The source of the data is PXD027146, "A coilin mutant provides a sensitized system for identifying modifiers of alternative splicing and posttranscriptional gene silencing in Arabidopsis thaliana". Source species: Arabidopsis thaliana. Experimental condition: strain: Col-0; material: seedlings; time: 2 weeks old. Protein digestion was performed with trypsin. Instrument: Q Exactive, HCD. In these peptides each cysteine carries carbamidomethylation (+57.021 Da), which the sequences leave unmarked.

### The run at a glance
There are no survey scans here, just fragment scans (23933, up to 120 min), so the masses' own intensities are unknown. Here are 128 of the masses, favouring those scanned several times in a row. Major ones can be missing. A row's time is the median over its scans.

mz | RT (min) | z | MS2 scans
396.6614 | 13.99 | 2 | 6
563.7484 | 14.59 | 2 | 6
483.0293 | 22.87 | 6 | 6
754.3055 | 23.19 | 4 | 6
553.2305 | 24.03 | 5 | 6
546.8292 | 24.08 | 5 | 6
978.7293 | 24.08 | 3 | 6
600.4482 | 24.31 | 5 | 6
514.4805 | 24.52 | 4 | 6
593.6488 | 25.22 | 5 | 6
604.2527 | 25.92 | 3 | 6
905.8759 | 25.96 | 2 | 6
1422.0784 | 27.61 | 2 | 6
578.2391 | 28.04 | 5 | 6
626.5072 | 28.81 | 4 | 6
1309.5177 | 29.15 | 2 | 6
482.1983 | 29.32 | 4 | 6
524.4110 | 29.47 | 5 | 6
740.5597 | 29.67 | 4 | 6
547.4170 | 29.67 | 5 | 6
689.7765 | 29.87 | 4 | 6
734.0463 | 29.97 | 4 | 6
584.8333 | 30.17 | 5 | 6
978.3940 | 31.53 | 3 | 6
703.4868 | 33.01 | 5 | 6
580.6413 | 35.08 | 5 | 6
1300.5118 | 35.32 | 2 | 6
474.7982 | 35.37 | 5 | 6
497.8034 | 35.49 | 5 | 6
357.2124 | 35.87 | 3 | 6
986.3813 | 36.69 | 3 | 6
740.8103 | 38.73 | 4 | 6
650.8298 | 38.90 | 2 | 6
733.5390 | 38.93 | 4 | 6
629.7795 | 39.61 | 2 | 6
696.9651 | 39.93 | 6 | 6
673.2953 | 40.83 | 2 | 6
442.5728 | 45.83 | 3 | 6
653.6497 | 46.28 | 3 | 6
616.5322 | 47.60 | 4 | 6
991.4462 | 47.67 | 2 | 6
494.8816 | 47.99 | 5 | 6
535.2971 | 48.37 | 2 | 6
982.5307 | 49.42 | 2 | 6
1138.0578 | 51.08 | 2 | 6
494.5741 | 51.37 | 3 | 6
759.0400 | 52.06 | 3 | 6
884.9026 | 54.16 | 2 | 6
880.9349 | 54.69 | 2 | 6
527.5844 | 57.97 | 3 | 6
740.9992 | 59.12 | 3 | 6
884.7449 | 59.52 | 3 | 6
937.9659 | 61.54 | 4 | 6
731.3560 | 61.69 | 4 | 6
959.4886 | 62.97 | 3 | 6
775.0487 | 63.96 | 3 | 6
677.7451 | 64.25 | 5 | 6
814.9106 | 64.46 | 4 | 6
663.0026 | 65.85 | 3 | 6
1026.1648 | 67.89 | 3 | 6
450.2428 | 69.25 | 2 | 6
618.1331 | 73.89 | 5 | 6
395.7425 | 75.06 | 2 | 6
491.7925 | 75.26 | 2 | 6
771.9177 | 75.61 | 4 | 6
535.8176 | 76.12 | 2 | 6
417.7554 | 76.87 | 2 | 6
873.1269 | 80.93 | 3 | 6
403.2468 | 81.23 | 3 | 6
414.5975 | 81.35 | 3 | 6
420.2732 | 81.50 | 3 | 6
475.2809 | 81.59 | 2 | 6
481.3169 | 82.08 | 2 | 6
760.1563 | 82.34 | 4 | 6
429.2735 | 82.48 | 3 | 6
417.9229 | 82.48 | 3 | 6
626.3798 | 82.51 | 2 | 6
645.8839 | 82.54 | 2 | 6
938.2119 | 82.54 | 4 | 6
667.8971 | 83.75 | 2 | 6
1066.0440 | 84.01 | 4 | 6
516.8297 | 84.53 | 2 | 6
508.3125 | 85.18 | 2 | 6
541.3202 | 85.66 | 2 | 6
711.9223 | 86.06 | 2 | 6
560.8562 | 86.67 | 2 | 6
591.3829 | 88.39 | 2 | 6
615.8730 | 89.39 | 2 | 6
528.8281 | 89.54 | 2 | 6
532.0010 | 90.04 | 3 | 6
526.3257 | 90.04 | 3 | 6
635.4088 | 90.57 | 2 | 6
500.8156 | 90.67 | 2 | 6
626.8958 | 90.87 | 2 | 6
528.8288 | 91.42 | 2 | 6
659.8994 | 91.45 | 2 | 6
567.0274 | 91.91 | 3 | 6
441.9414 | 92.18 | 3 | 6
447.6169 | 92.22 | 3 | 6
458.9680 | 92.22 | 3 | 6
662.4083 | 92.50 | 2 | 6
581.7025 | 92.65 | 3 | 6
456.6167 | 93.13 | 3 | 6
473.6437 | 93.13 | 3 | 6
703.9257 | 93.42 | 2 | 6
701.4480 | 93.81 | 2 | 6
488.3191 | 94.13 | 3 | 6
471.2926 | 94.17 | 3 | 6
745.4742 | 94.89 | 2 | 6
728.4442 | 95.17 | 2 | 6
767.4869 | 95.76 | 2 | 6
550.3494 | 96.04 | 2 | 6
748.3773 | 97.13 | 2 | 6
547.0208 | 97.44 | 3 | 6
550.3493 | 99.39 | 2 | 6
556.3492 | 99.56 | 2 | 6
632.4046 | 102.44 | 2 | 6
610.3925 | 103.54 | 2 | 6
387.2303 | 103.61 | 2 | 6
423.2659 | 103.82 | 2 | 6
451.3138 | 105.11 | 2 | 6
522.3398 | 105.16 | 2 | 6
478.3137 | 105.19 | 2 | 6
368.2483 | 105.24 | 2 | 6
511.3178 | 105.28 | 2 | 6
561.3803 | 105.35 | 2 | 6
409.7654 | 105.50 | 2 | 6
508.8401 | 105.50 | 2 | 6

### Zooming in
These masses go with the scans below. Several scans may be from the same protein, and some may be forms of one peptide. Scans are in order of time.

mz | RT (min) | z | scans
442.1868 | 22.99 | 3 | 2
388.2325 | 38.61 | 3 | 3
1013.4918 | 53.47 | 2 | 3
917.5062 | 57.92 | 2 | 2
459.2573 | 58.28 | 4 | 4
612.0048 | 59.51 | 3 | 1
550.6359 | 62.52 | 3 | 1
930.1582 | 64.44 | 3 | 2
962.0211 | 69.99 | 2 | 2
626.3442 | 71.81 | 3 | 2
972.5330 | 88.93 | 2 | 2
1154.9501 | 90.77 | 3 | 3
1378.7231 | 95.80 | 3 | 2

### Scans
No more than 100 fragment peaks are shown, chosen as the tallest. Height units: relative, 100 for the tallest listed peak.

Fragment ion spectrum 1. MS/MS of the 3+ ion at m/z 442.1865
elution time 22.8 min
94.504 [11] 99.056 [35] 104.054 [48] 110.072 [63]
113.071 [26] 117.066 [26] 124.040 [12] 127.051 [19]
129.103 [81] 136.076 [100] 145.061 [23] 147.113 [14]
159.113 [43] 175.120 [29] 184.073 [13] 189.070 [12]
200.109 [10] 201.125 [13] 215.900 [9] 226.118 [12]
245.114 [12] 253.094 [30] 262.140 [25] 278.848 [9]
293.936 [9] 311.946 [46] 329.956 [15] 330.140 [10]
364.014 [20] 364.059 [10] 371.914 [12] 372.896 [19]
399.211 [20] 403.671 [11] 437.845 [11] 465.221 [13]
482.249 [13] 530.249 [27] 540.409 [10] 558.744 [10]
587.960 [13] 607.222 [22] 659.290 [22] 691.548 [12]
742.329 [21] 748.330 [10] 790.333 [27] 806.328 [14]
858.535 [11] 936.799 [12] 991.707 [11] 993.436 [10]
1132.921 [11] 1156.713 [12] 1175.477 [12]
Sequence: GSGMSVM(ox)EMSHR
Probability correct: 90%
Runners-up: GSGM(ox)SVMEMSHR (5%)
Marked peaks, taking the likeliest candidate:
  104.05 imm(M)
  110.07 imm(H)
  117.07 a2
  127.05 b2-H2O
  145.06 b2
  175.12 y1
  184.07 b3-H2O
  200.11 y3^2
  399.21 y3
  403.67 y6^2
  530.25 y4
  659.29 y5
  742.33 y6-CH4SO
  806.33 y6

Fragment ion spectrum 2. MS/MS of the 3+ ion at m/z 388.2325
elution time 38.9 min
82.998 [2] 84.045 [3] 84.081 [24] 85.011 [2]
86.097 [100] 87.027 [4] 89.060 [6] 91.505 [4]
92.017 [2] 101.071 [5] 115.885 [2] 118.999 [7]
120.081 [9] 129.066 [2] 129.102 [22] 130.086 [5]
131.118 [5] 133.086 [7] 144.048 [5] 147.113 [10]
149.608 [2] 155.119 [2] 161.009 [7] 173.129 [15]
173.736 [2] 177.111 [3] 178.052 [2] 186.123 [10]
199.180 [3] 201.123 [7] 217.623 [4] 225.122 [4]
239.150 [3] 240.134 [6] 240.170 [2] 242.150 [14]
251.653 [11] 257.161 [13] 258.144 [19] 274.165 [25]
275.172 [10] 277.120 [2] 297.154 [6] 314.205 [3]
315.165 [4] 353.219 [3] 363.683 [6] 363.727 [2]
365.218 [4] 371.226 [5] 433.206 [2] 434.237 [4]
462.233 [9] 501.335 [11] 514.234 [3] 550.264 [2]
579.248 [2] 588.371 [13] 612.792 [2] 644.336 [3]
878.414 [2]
Sequence: GKEFLSIIQK
Probability correct: 99%
Marked peaks:
  84.05 imm(E-H2O)
  84.08 imm(K-NH3)
  86.10 imm(L/I)
  101.07 imm(Q)
  120.08 imm(F)
  129.10 y1-H2O
  130.09 y1-NH3
  147.11 y1
  173.13 LS-CO internal
  186.12 b2
  201.12 LS internal
  242.15 IQ internal
  257.16 y2-H2O
  258.14 y2-NH3
  275.17 y2
  277.12 EF internal
  297.15 b3-H2O
  314.21 LSI internal
  315.17 b3
  371.23 y3-NH3
  434.24 a4
  462.23 b4
  501.34 y4
  588.37 y5
  644.34 b6-H2O

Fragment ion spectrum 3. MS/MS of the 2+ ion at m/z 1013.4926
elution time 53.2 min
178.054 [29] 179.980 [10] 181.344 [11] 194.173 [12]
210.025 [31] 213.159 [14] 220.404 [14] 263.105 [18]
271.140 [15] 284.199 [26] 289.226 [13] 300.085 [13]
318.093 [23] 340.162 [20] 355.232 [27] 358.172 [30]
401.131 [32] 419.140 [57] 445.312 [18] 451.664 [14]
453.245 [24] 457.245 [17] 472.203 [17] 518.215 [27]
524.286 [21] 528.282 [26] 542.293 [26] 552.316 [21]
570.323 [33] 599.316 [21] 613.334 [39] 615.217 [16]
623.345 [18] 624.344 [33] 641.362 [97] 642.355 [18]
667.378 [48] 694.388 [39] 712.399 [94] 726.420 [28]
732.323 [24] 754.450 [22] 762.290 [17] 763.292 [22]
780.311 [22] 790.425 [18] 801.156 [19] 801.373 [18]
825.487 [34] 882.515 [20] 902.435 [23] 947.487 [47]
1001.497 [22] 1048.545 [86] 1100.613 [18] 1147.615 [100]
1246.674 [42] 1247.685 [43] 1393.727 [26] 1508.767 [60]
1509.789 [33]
Sequence: SDDTVDFVVTGSWGDKAVK
Probability correct: 99%
Marked peaks:
  300.09 b3-H2O
  318.09 b3
  401.13 b4-H2O
  419.14 b4
  445.31 y4
  518.22 b5
  615.22 b6-H2O
  762.29 b7-H2O
  780.31 b7
  947.49 y9
  1048.55 y10
  1147.62 y11
  1246.67 y12
  1247.69 y12 isotope
  1393.73 y13
  1508.77 y14

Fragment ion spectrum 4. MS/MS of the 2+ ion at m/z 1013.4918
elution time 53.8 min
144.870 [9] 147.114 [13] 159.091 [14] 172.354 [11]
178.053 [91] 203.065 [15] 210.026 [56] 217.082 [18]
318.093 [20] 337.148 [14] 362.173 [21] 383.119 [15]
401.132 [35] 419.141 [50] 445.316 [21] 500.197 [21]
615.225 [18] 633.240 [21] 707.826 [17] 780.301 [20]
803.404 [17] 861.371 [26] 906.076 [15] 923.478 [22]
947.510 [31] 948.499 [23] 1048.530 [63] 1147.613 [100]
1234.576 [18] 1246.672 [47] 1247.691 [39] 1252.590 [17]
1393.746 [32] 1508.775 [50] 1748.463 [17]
The same precursor as scan 3. Recurring here: scan 3's b4, b7, y4, y10, y11, y12, y13 and y14.
Sequence: SDDTVDFVVTGSWGDKAVK
Probability correct: 99%
Marked peaks:
  147.11 y1
  159.09 imm(W)
  203.07 b2
  217.08 DT internal
  318.09 b3
  362.17 VDF internal
  401.13 b4-H2O
  419.14 b4
  445.32 y4
  500.20 b5-H2O
  615.23 b6-H2O
  633.24 b6
  780.30 b7
  861.37 b8-H2O
  947.51 y9
  1048.53 y10
  1147.61 y11
  1246.67 y12
  1393.75 y13
  1508.78 y14

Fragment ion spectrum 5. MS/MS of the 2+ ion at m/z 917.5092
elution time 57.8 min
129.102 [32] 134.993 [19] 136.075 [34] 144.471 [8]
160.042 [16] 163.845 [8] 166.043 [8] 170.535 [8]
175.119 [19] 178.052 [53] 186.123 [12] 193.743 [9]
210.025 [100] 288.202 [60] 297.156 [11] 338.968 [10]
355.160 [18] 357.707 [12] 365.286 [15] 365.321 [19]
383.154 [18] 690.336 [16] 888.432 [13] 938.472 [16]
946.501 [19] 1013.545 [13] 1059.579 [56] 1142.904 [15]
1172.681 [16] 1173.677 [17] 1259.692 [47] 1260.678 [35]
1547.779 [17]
Relative to scan 2, the neutral mass is about 671.33 Da heavier. Recurring here: scan 2's b2. Moved by the same mass: that scan's y2 to 946.50 (y8 here), y5 to 1259.69 (y11 here).
Sequence: GKEFLSIIQKAESDLR
Probability correct: 99%
Marked peaks:
  175.12 y1
  186.12 b2
  288.20 y2
  297.16 b3-H2O
  690.34 y6
  946.50 y8
  1059.58 y9
  1259.69 y11

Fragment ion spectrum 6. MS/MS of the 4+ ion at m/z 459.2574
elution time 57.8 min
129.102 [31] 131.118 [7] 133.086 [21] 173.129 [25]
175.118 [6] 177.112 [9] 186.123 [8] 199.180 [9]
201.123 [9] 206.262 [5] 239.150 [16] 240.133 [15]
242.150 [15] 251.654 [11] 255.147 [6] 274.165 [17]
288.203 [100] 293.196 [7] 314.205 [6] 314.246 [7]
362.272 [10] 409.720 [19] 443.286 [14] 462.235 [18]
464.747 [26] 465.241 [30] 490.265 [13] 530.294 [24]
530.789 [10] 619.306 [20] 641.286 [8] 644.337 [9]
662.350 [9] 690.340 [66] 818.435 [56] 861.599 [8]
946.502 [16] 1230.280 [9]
The same neutral mass as scan 5, in a different charge state and at about the same time. Shared peaks include that scan's b2, y1, y2, y6 and y8.
Sequence: GKEFLSIIQKAESDLR
Probability correct: 99%
Marked peaks:
  173.13 LS-CO internal
  175.12 y1
  186.12 b2
  201.12 LS internal
  242.15 IQ internal
  288.20 y2
  314.21 LSI internal
  409.72 y7^2
  462.24 b4
  464.75 y8-H2O^2
  465.24 y8-NH3^2
  490.27 y4
  530.29 y9^2
  619.31 y5
  644.34 b6-H2O
  662.35 b6
  690.34 y6
  818.44 y7
  946.50 y8

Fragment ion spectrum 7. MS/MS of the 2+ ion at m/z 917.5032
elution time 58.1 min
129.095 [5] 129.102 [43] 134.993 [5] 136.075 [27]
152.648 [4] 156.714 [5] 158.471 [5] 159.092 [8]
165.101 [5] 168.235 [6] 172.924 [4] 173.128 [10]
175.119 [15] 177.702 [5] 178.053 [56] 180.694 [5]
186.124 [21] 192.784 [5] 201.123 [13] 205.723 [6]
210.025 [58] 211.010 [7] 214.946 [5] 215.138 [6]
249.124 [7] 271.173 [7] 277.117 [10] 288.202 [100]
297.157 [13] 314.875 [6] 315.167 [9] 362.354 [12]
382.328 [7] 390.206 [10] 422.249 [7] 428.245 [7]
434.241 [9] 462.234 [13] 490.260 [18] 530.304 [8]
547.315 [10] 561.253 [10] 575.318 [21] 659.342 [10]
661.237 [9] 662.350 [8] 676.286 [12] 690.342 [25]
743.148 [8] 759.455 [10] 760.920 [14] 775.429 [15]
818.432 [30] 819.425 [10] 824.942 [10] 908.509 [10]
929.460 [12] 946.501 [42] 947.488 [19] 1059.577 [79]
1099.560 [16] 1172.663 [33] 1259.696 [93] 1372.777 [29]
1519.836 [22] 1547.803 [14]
Same neutral mass as scan 6, in a different charge state and at about the same time. The peaks in common include scan 6's b4, b6, y1, y2, y4, y6, y7 and y8.
Sequence: GKEFLSIIQKAESDLR
Probability correct: 99%
Marked peaks:
  173.13 LS-CO internal
  175.12 y1
  186.12 b2
  201.12 LS internal
  249.12 EF-CO internal
  271.17 y2-NH3
  277.12 EF internal
  288.20 y2
  297.16 b3-H2O
  315.17 b3
  434.24 a4
  462.23 b4
  490.26 y4
  575.32 b5
  662.35 b6
  690.34 y6
  775.43 b7
  818.43 y7
  824.94 y14^2
  908.51 parent-H2O^2
  929.46 y8-NH3
  946.50 y8
  1059.58 y9
  1172.66 y10
  1259.70 y11
  1372.78 y12
  1519.84 y13

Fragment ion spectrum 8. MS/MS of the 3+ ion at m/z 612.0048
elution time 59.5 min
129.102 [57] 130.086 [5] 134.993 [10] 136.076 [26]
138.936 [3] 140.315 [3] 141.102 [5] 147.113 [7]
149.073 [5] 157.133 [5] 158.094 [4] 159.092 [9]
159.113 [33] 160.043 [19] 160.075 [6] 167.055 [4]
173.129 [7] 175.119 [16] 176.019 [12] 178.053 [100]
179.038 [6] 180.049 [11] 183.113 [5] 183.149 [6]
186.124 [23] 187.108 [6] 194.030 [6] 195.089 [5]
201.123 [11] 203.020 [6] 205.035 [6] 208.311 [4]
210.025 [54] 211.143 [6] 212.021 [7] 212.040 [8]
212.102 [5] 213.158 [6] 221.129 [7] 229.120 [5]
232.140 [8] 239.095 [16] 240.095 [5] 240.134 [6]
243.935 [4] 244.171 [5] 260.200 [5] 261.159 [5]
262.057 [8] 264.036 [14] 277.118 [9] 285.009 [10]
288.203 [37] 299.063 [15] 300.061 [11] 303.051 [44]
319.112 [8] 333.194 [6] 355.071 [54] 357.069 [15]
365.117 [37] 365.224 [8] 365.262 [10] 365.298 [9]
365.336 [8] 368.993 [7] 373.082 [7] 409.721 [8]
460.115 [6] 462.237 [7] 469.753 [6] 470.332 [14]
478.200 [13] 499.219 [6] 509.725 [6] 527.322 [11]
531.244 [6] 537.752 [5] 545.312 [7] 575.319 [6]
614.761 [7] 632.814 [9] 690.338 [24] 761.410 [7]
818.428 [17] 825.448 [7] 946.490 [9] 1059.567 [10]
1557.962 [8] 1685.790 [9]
The same neutral mass as scan 7, in a different charge state. Shared peaks include scan 7's b4, b5, y1, y2, y6, y7, y8 and y9.
Sequence: GKEFLSIIQKAESDLR
Probability correct: 90%
Marked peaks:
  158.09 y1-NH3
  175.12 y1
  186.12 b2
  288.20 y2
  409.72 y7^2
  462.24 b4
  575.32 b5
  690.34 y6
  818.43 y7
  946.49 y8
  1059.57 y9

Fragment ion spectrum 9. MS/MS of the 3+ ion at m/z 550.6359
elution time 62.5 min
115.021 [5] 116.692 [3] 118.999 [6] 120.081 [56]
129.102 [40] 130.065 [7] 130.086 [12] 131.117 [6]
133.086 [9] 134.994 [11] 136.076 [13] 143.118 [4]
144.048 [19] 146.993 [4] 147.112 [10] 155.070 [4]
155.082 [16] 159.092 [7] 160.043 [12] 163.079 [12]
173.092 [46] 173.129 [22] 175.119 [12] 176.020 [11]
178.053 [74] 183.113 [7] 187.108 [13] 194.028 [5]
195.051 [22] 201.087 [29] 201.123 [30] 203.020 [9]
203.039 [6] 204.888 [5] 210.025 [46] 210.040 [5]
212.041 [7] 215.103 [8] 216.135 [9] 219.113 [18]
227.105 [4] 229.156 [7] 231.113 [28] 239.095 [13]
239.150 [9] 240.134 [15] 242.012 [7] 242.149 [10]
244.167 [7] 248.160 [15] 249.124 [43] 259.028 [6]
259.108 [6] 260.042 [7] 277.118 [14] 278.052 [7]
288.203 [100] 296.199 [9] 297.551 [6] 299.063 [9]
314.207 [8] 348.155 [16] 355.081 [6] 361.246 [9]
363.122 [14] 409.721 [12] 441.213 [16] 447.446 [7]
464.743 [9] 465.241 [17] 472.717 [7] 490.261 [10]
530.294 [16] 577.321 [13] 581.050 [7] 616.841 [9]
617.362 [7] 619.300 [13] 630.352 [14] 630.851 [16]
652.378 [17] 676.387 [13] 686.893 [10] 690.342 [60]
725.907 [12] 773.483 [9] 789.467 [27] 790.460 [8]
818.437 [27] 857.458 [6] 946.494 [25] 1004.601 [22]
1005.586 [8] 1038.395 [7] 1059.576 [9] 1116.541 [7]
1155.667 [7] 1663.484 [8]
Sequence: EFLSIIQKAESDLR with an M+1 precursor
Probability correct: 99%
Marked peaks:
  120.08 imm(F)
  175.12 y1
  249.12 a2
  259.11 b2-H2O
  277.12 b2
  288.20 y2
  296.20 LSI-H2O internal
  314.21 LSI internal
  409.72 y7^2
  464.74 y8-H2O^2
  465.24 y8-NH3^2
  490.26 y4
  530.29 y9^2
  619.30 y5
  630.35 y11^2
  630.85 y11^2 isotope
  686.89 y12^2
  690.34 y6
  818.44 y7
  946.49 y8
  1059.58 y9

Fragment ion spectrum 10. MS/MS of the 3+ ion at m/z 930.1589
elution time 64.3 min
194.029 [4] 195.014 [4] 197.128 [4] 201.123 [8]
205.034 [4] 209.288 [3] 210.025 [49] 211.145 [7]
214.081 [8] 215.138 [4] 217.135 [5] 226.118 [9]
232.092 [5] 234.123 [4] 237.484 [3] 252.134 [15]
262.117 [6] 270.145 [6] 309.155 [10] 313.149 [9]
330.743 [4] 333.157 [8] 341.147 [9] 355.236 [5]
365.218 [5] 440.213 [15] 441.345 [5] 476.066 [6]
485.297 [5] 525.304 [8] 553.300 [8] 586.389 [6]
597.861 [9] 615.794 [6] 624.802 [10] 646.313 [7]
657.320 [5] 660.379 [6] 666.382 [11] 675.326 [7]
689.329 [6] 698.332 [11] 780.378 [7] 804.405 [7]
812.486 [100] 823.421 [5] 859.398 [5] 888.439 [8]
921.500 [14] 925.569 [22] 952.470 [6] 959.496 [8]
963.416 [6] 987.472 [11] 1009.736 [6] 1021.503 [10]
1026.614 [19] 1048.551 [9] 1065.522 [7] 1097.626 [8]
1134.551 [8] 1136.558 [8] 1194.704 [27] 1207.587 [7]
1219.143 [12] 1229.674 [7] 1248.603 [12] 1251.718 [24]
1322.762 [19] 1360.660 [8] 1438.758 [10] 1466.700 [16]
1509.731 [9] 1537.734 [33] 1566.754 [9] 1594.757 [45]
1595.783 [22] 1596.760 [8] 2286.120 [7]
Sequence: SGSVGSQERVFNFAAGPATLPENVLLK
Probability correct: 99%
Marked peaks:
  197.13 TL-H2O internal
  211.15 LP internal
  214.08 b3-H2O
  215.14 TL internal
  226.12 AGP internal
  232.09 b3
  234.12 FN-CO internal
  252.13 PAT-H2O internal
  262.12 FN internal
  270.15 PAT internal
  313.15 b4-H2O
  333.16 NFA internal
  341.15 PEN internal
  440.21 PENV internal
  553.30 PENVL internal
  586.39 y5
  597.86 y11^2
  615.79 b12-H2O^2
  624.80 b12^2
  666.38 PENVLL internal
  689.33 b13-H2O^2
  698.33 b13^2
  812.49 y7
  925.57 y8
  987.47 b10
  1026.61 y9
  1134.55 b11
  1194.70 y11
  1248.60 b12
  1251.72 y12
  1322.76 y13
  1466.70 b14
  1509.73 a15
  1537.73 b15
  1566.75 a16
  1594.76 b16

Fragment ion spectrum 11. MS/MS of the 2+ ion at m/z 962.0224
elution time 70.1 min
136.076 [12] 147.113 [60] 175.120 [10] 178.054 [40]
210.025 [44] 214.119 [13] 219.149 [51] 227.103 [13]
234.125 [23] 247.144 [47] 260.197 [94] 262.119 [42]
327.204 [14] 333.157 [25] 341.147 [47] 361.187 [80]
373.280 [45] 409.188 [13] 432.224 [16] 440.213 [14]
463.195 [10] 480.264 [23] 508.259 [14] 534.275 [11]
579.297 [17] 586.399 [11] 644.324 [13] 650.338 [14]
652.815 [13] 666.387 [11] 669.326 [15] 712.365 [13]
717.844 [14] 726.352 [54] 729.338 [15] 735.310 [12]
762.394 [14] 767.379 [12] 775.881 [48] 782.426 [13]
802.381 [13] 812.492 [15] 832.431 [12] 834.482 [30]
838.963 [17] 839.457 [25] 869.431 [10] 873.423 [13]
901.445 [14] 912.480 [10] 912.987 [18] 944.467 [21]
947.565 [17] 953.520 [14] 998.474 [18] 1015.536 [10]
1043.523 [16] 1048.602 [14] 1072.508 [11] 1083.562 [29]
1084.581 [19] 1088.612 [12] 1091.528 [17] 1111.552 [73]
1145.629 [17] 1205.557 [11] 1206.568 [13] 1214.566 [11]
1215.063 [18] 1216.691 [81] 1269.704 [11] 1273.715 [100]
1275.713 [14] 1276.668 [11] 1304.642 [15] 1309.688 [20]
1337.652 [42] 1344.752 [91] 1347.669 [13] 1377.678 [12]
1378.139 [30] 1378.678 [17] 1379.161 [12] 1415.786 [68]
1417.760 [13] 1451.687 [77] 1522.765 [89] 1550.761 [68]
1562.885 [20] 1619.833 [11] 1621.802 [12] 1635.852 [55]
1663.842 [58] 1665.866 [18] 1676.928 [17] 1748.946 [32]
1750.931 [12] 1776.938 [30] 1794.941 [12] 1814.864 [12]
Sequence: VFNFAAGPATLPENVLLK plus a sodium ion in place of a proton (+21.982 Da), site not determined
Probability correct: 90%
Marked peaks:
  147.11 y1
  214.12 NV internal
  219.15 a2
  234.13 FN-CO internal
  247.14 b2
  260.20 y2
  262.12 FN internal
  327.20 NVL internal
  333.16 NFA internal
  361.19 b3
  373.28 y3
  409.19 FNF internal
  480.26 a4
  508.26 b4
  579.30 b5
  586.40 y5
  650.34 b6
  834.48 y7
  838.96 y16^2
  839.46 y16^2 isotope
  912.48 y17^2
  912.99 y17^2 isotope
  947.57 y8
  953.52 parent-NH3^2
  1048.60 y9
  1216.69 y11
  1273.72 y12
  1337.65 b13
  1344.75 y13
  1415.79 y14
  1451.69 b14
  1522.77 a15
  1550.76 b15
  1562.89 y15
  1635.85 a16
  1663.84 b16
  1676.93 y16
  1748.95 a17
  1776.94 b17

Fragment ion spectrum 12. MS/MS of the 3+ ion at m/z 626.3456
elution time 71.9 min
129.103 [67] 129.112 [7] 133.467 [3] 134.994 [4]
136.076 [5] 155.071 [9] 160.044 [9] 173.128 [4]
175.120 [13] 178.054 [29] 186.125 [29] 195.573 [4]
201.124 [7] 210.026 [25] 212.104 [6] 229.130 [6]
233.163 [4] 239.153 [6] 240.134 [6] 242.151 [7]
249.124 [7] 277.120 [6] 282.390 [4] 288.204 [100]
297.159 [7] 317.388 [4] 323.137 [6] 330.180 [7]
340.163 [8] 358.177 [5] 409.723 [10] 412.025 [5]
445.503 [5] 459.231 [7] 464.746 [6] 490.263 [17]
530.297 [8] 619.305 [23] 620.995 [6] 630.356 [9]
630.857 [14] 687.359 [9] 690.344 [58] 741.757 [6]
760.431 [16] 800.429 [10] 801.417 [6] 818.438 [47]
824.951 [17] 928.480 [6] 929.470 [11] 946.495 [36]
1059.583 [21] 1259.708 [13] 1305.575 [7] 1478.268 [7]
Sequence: (carb)-GKEFLSIIQKAESDLR
Probability correct: 50%
Runners-up: GK(carb)EFLSIIQKAESDLR (35%)
Marked peaks, taking the likeliest candidate:
  173.13 LS-CO internal
  175.12 y1
  201.12 LS internal
  212.10 b2-NH3
  229.13 b2
  242.15 IQ internal
  249.12 EF-CO internal
  277.12 EF internal
  288.20 y2
  330.18 a3
  340.16 b3-H2O
  358.18 b3
  409.72 b7^2
  464.75 y8-H2O^2
  490.26 y4
  530.30 b9^2
  619.31 y5
  630.36 y11^2
  687.36 b6-H2O
  690.34 y6
  760.43 y13^2
  800.43 b7-H2O
  801.42 b7-NH3
  818.44 b7
  824.95 y14^2
  928.48 y8-H2O
  929.47 y8-NH3
  946.50 y8
  1059.58 b9
  1259.71 y11

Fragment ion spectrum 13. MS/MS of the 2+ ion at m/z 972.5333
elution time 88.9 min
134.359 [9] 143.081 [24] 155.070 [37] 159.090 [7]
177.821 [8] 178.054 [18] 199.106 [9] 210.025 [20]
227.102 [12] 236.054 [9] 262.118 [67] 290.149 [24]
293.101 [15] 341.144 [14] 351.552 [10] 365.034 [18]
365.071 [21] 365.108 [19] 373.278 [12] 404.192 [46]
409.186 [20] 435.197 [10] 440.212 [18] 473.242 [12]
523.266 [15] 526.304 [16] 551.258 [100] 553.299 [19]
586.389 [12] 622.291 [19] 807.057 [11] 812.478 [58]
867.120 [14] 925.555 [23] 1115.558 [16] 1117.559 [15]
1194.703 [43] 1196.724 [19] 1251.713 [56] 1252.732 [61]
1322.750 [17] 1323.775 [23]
Relative to scan 10, the neutral mass is about 844.40 Da lighter. Shared peaks include scan 10's y5, y7, y8, y11, y12 and y13. Shifted by that mass: scan 10's b11 to 290.15 (b2 here), b12 to 404.19 (b3 here), b14 to 622.29 (b5 here).
Sequence: (carb)-VFNFAAGPATLPENVLLK
Probability correct: 90%
Marked peaks:
  143.08 b1
  199.11 PE-CO internal
  227.10 PE internal
  262.12 FN internal
  290.15 b2
  341.14 PEN internal
  373.28 y3
  404.19 b3
  409.19 FNF internal
  440.21 PENV internal
  523.27 a4
  551.26 b4
  553.30 PENVL internal
  586.39 y5
  622.29 b5
  812.48 y7
  925.56 y8
  1115.56 b11-NH3
  1194.70 y11
  1251.71 y12
  1322.75 y13

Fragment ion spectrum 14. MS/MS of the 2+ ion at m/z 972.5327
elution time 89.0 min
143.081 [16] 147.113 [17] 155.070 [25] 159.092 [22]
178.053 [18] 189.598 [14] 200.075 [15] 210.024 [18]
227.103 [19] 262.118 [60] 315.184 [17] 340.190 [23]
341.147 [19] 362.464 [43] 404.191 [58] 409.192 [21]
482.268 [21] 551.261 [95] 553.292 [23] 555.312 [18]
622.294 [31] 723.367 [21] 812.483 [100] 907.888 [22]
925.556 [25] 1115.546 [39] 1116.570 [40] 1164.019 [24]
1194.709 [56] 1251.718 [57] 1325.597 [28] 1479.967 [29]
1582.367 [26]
The same precursor as scan 13 and at about the same time. The peaks in common include that scan's b1, b3, b4, b5, y7, y8, y11 and y12.
Sequence: (carb)-VFNFAAGPATLPENVLLK
Probability correct: 90%
Marked peaks:
  143.08 b1
  147.11 y1
  227.10 PE internal
  262.12 FN internal
  404.19 b3
  551.26 b4
  553.29 PENVL internal
  622.29 b5
  812.48 y7
  925.56 y8
  1115.55 b11-NH3
  1194.71 y11
  1251.72 y12

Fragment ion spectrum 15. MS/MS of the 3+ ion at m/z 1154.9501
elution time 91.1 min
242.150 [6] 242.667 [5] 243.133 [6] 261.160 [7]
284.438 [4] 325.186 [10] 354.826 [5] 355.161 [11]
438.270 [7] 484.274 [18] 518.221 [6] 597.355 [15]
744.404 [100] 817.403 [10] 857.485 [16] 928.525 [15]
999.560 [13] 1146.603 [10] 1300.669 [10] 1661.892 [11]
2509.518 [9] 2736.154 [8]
Sequence: QLLEIPQEYSVLFLQGGATTQFAALPLNLCK
Probability correct: 90%
Marked peaks:
  242.15 b2
  243.13 LE internal
  261.16 LF internal
  325.19 PLN internal
  355.16 PQE internal
  438.27 LPLN internal
  484.27 b4
  518.22 PQEY internal
  597.36 b5
  744.40 y6
  857.49 y7
  928.53 y8
  999.56 y9
  1300.67 b11

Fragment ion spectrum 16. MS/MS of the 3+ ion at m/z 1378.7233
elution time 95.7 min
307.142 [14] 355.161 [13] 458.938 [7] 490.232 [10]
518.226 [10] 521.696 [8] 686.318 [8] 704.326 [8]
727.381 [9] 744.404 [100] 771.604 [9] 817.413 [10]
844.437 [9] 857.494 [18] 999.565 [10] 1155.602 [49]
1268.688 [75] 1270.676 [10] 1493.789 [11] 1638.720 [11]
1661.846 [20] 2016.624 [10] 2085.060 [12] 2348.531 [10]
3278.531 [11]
Relative to scan 15, the neutral mass is about 671.32 Da heavier. The peaks in common include scan 15's y6, y7 and y9. Shifted by that mass: that scan's b4 to 1155.60 (b10 here), b5 to 1268.69 (b11 here).
Sequence: AESDLRQLLEIPQEYSVLFLQGGATTQFAALPLNLCK
Probability correct: 90%
Marked peaks:
  307.14 y2
  355.16 PQE internal
  518.23 PQEY internal
  704.33 PQEYSV internal
  727.38 y6-NH3
  744.40 y6
  857.49 y7
  999.57 y9
  1155.60 b10
  1268.69 b11
  1493.79 b13
  1661.85 y16
  2085.06 b18

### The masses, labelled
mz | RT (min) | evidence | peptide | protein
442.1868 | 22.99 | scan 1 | GSGMSVM(ox)EMSHR (site uncertain) | PSAT1 (or a close relative)
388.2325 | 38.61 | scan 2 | GKEFLSIIQK | PSAT1 (or a close relative)
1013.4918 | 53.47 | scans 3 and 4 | SDDTVDFVVTGSWGDKAVK | PSAT1
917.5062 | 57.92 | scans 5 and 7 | GKEFLSIIQKAESDLR | PSAT1 (or a close relative)
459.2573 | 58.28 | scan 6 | GKEFLSIIQKAESDLR | PSAT1 (or a close relative)
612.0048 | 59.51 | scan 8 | GKEFLSIIQKAESDLR | PSAT1 (or a close relative)
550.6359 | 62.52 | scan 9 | EFLSIIQKAESDLR with an M+1 precursor | PSAT1 (or a close relative)
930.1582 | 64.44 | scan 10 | SGSVGSQERVFNFAAGPATLPENVLLK | PSAT1
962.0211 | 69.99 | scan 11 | VFNFAAGPATLPENVLLK and a sodium ion in place of a proton (+21.982 Da), position not fixed by the fragments | PSAT1
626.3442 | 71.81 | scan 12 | (carb)-GKEFLSIIQKAESDLR (site uncertain) | PSAT1 (or a close relative)
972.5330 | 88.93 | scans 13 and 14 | (carb)-VFNFAAGPATLPENVLLK | PSAT1
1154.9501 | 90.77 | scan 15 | QLLEIPQEYSVLFLQGGATTQFAALPLNLCK | PSAT1
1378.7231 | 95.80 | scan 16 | AESDLRQLLEIPQEYSVLFLQGGATTQFAALPLNLCK | PSAT1

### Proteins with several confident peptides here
- Scans 1, 2, 3, 4, 5, 6, 7, 8, 9, 10, 11, 12, 13, 14, 15 and 16: 9 peptides of Phosphoserine aminotransferase 1, chloroplastic (PSAT1, Q96255). These scans cover residues 64-90 and 100-177 of its 430 residues. 4 of the peptides could also come from a close relative.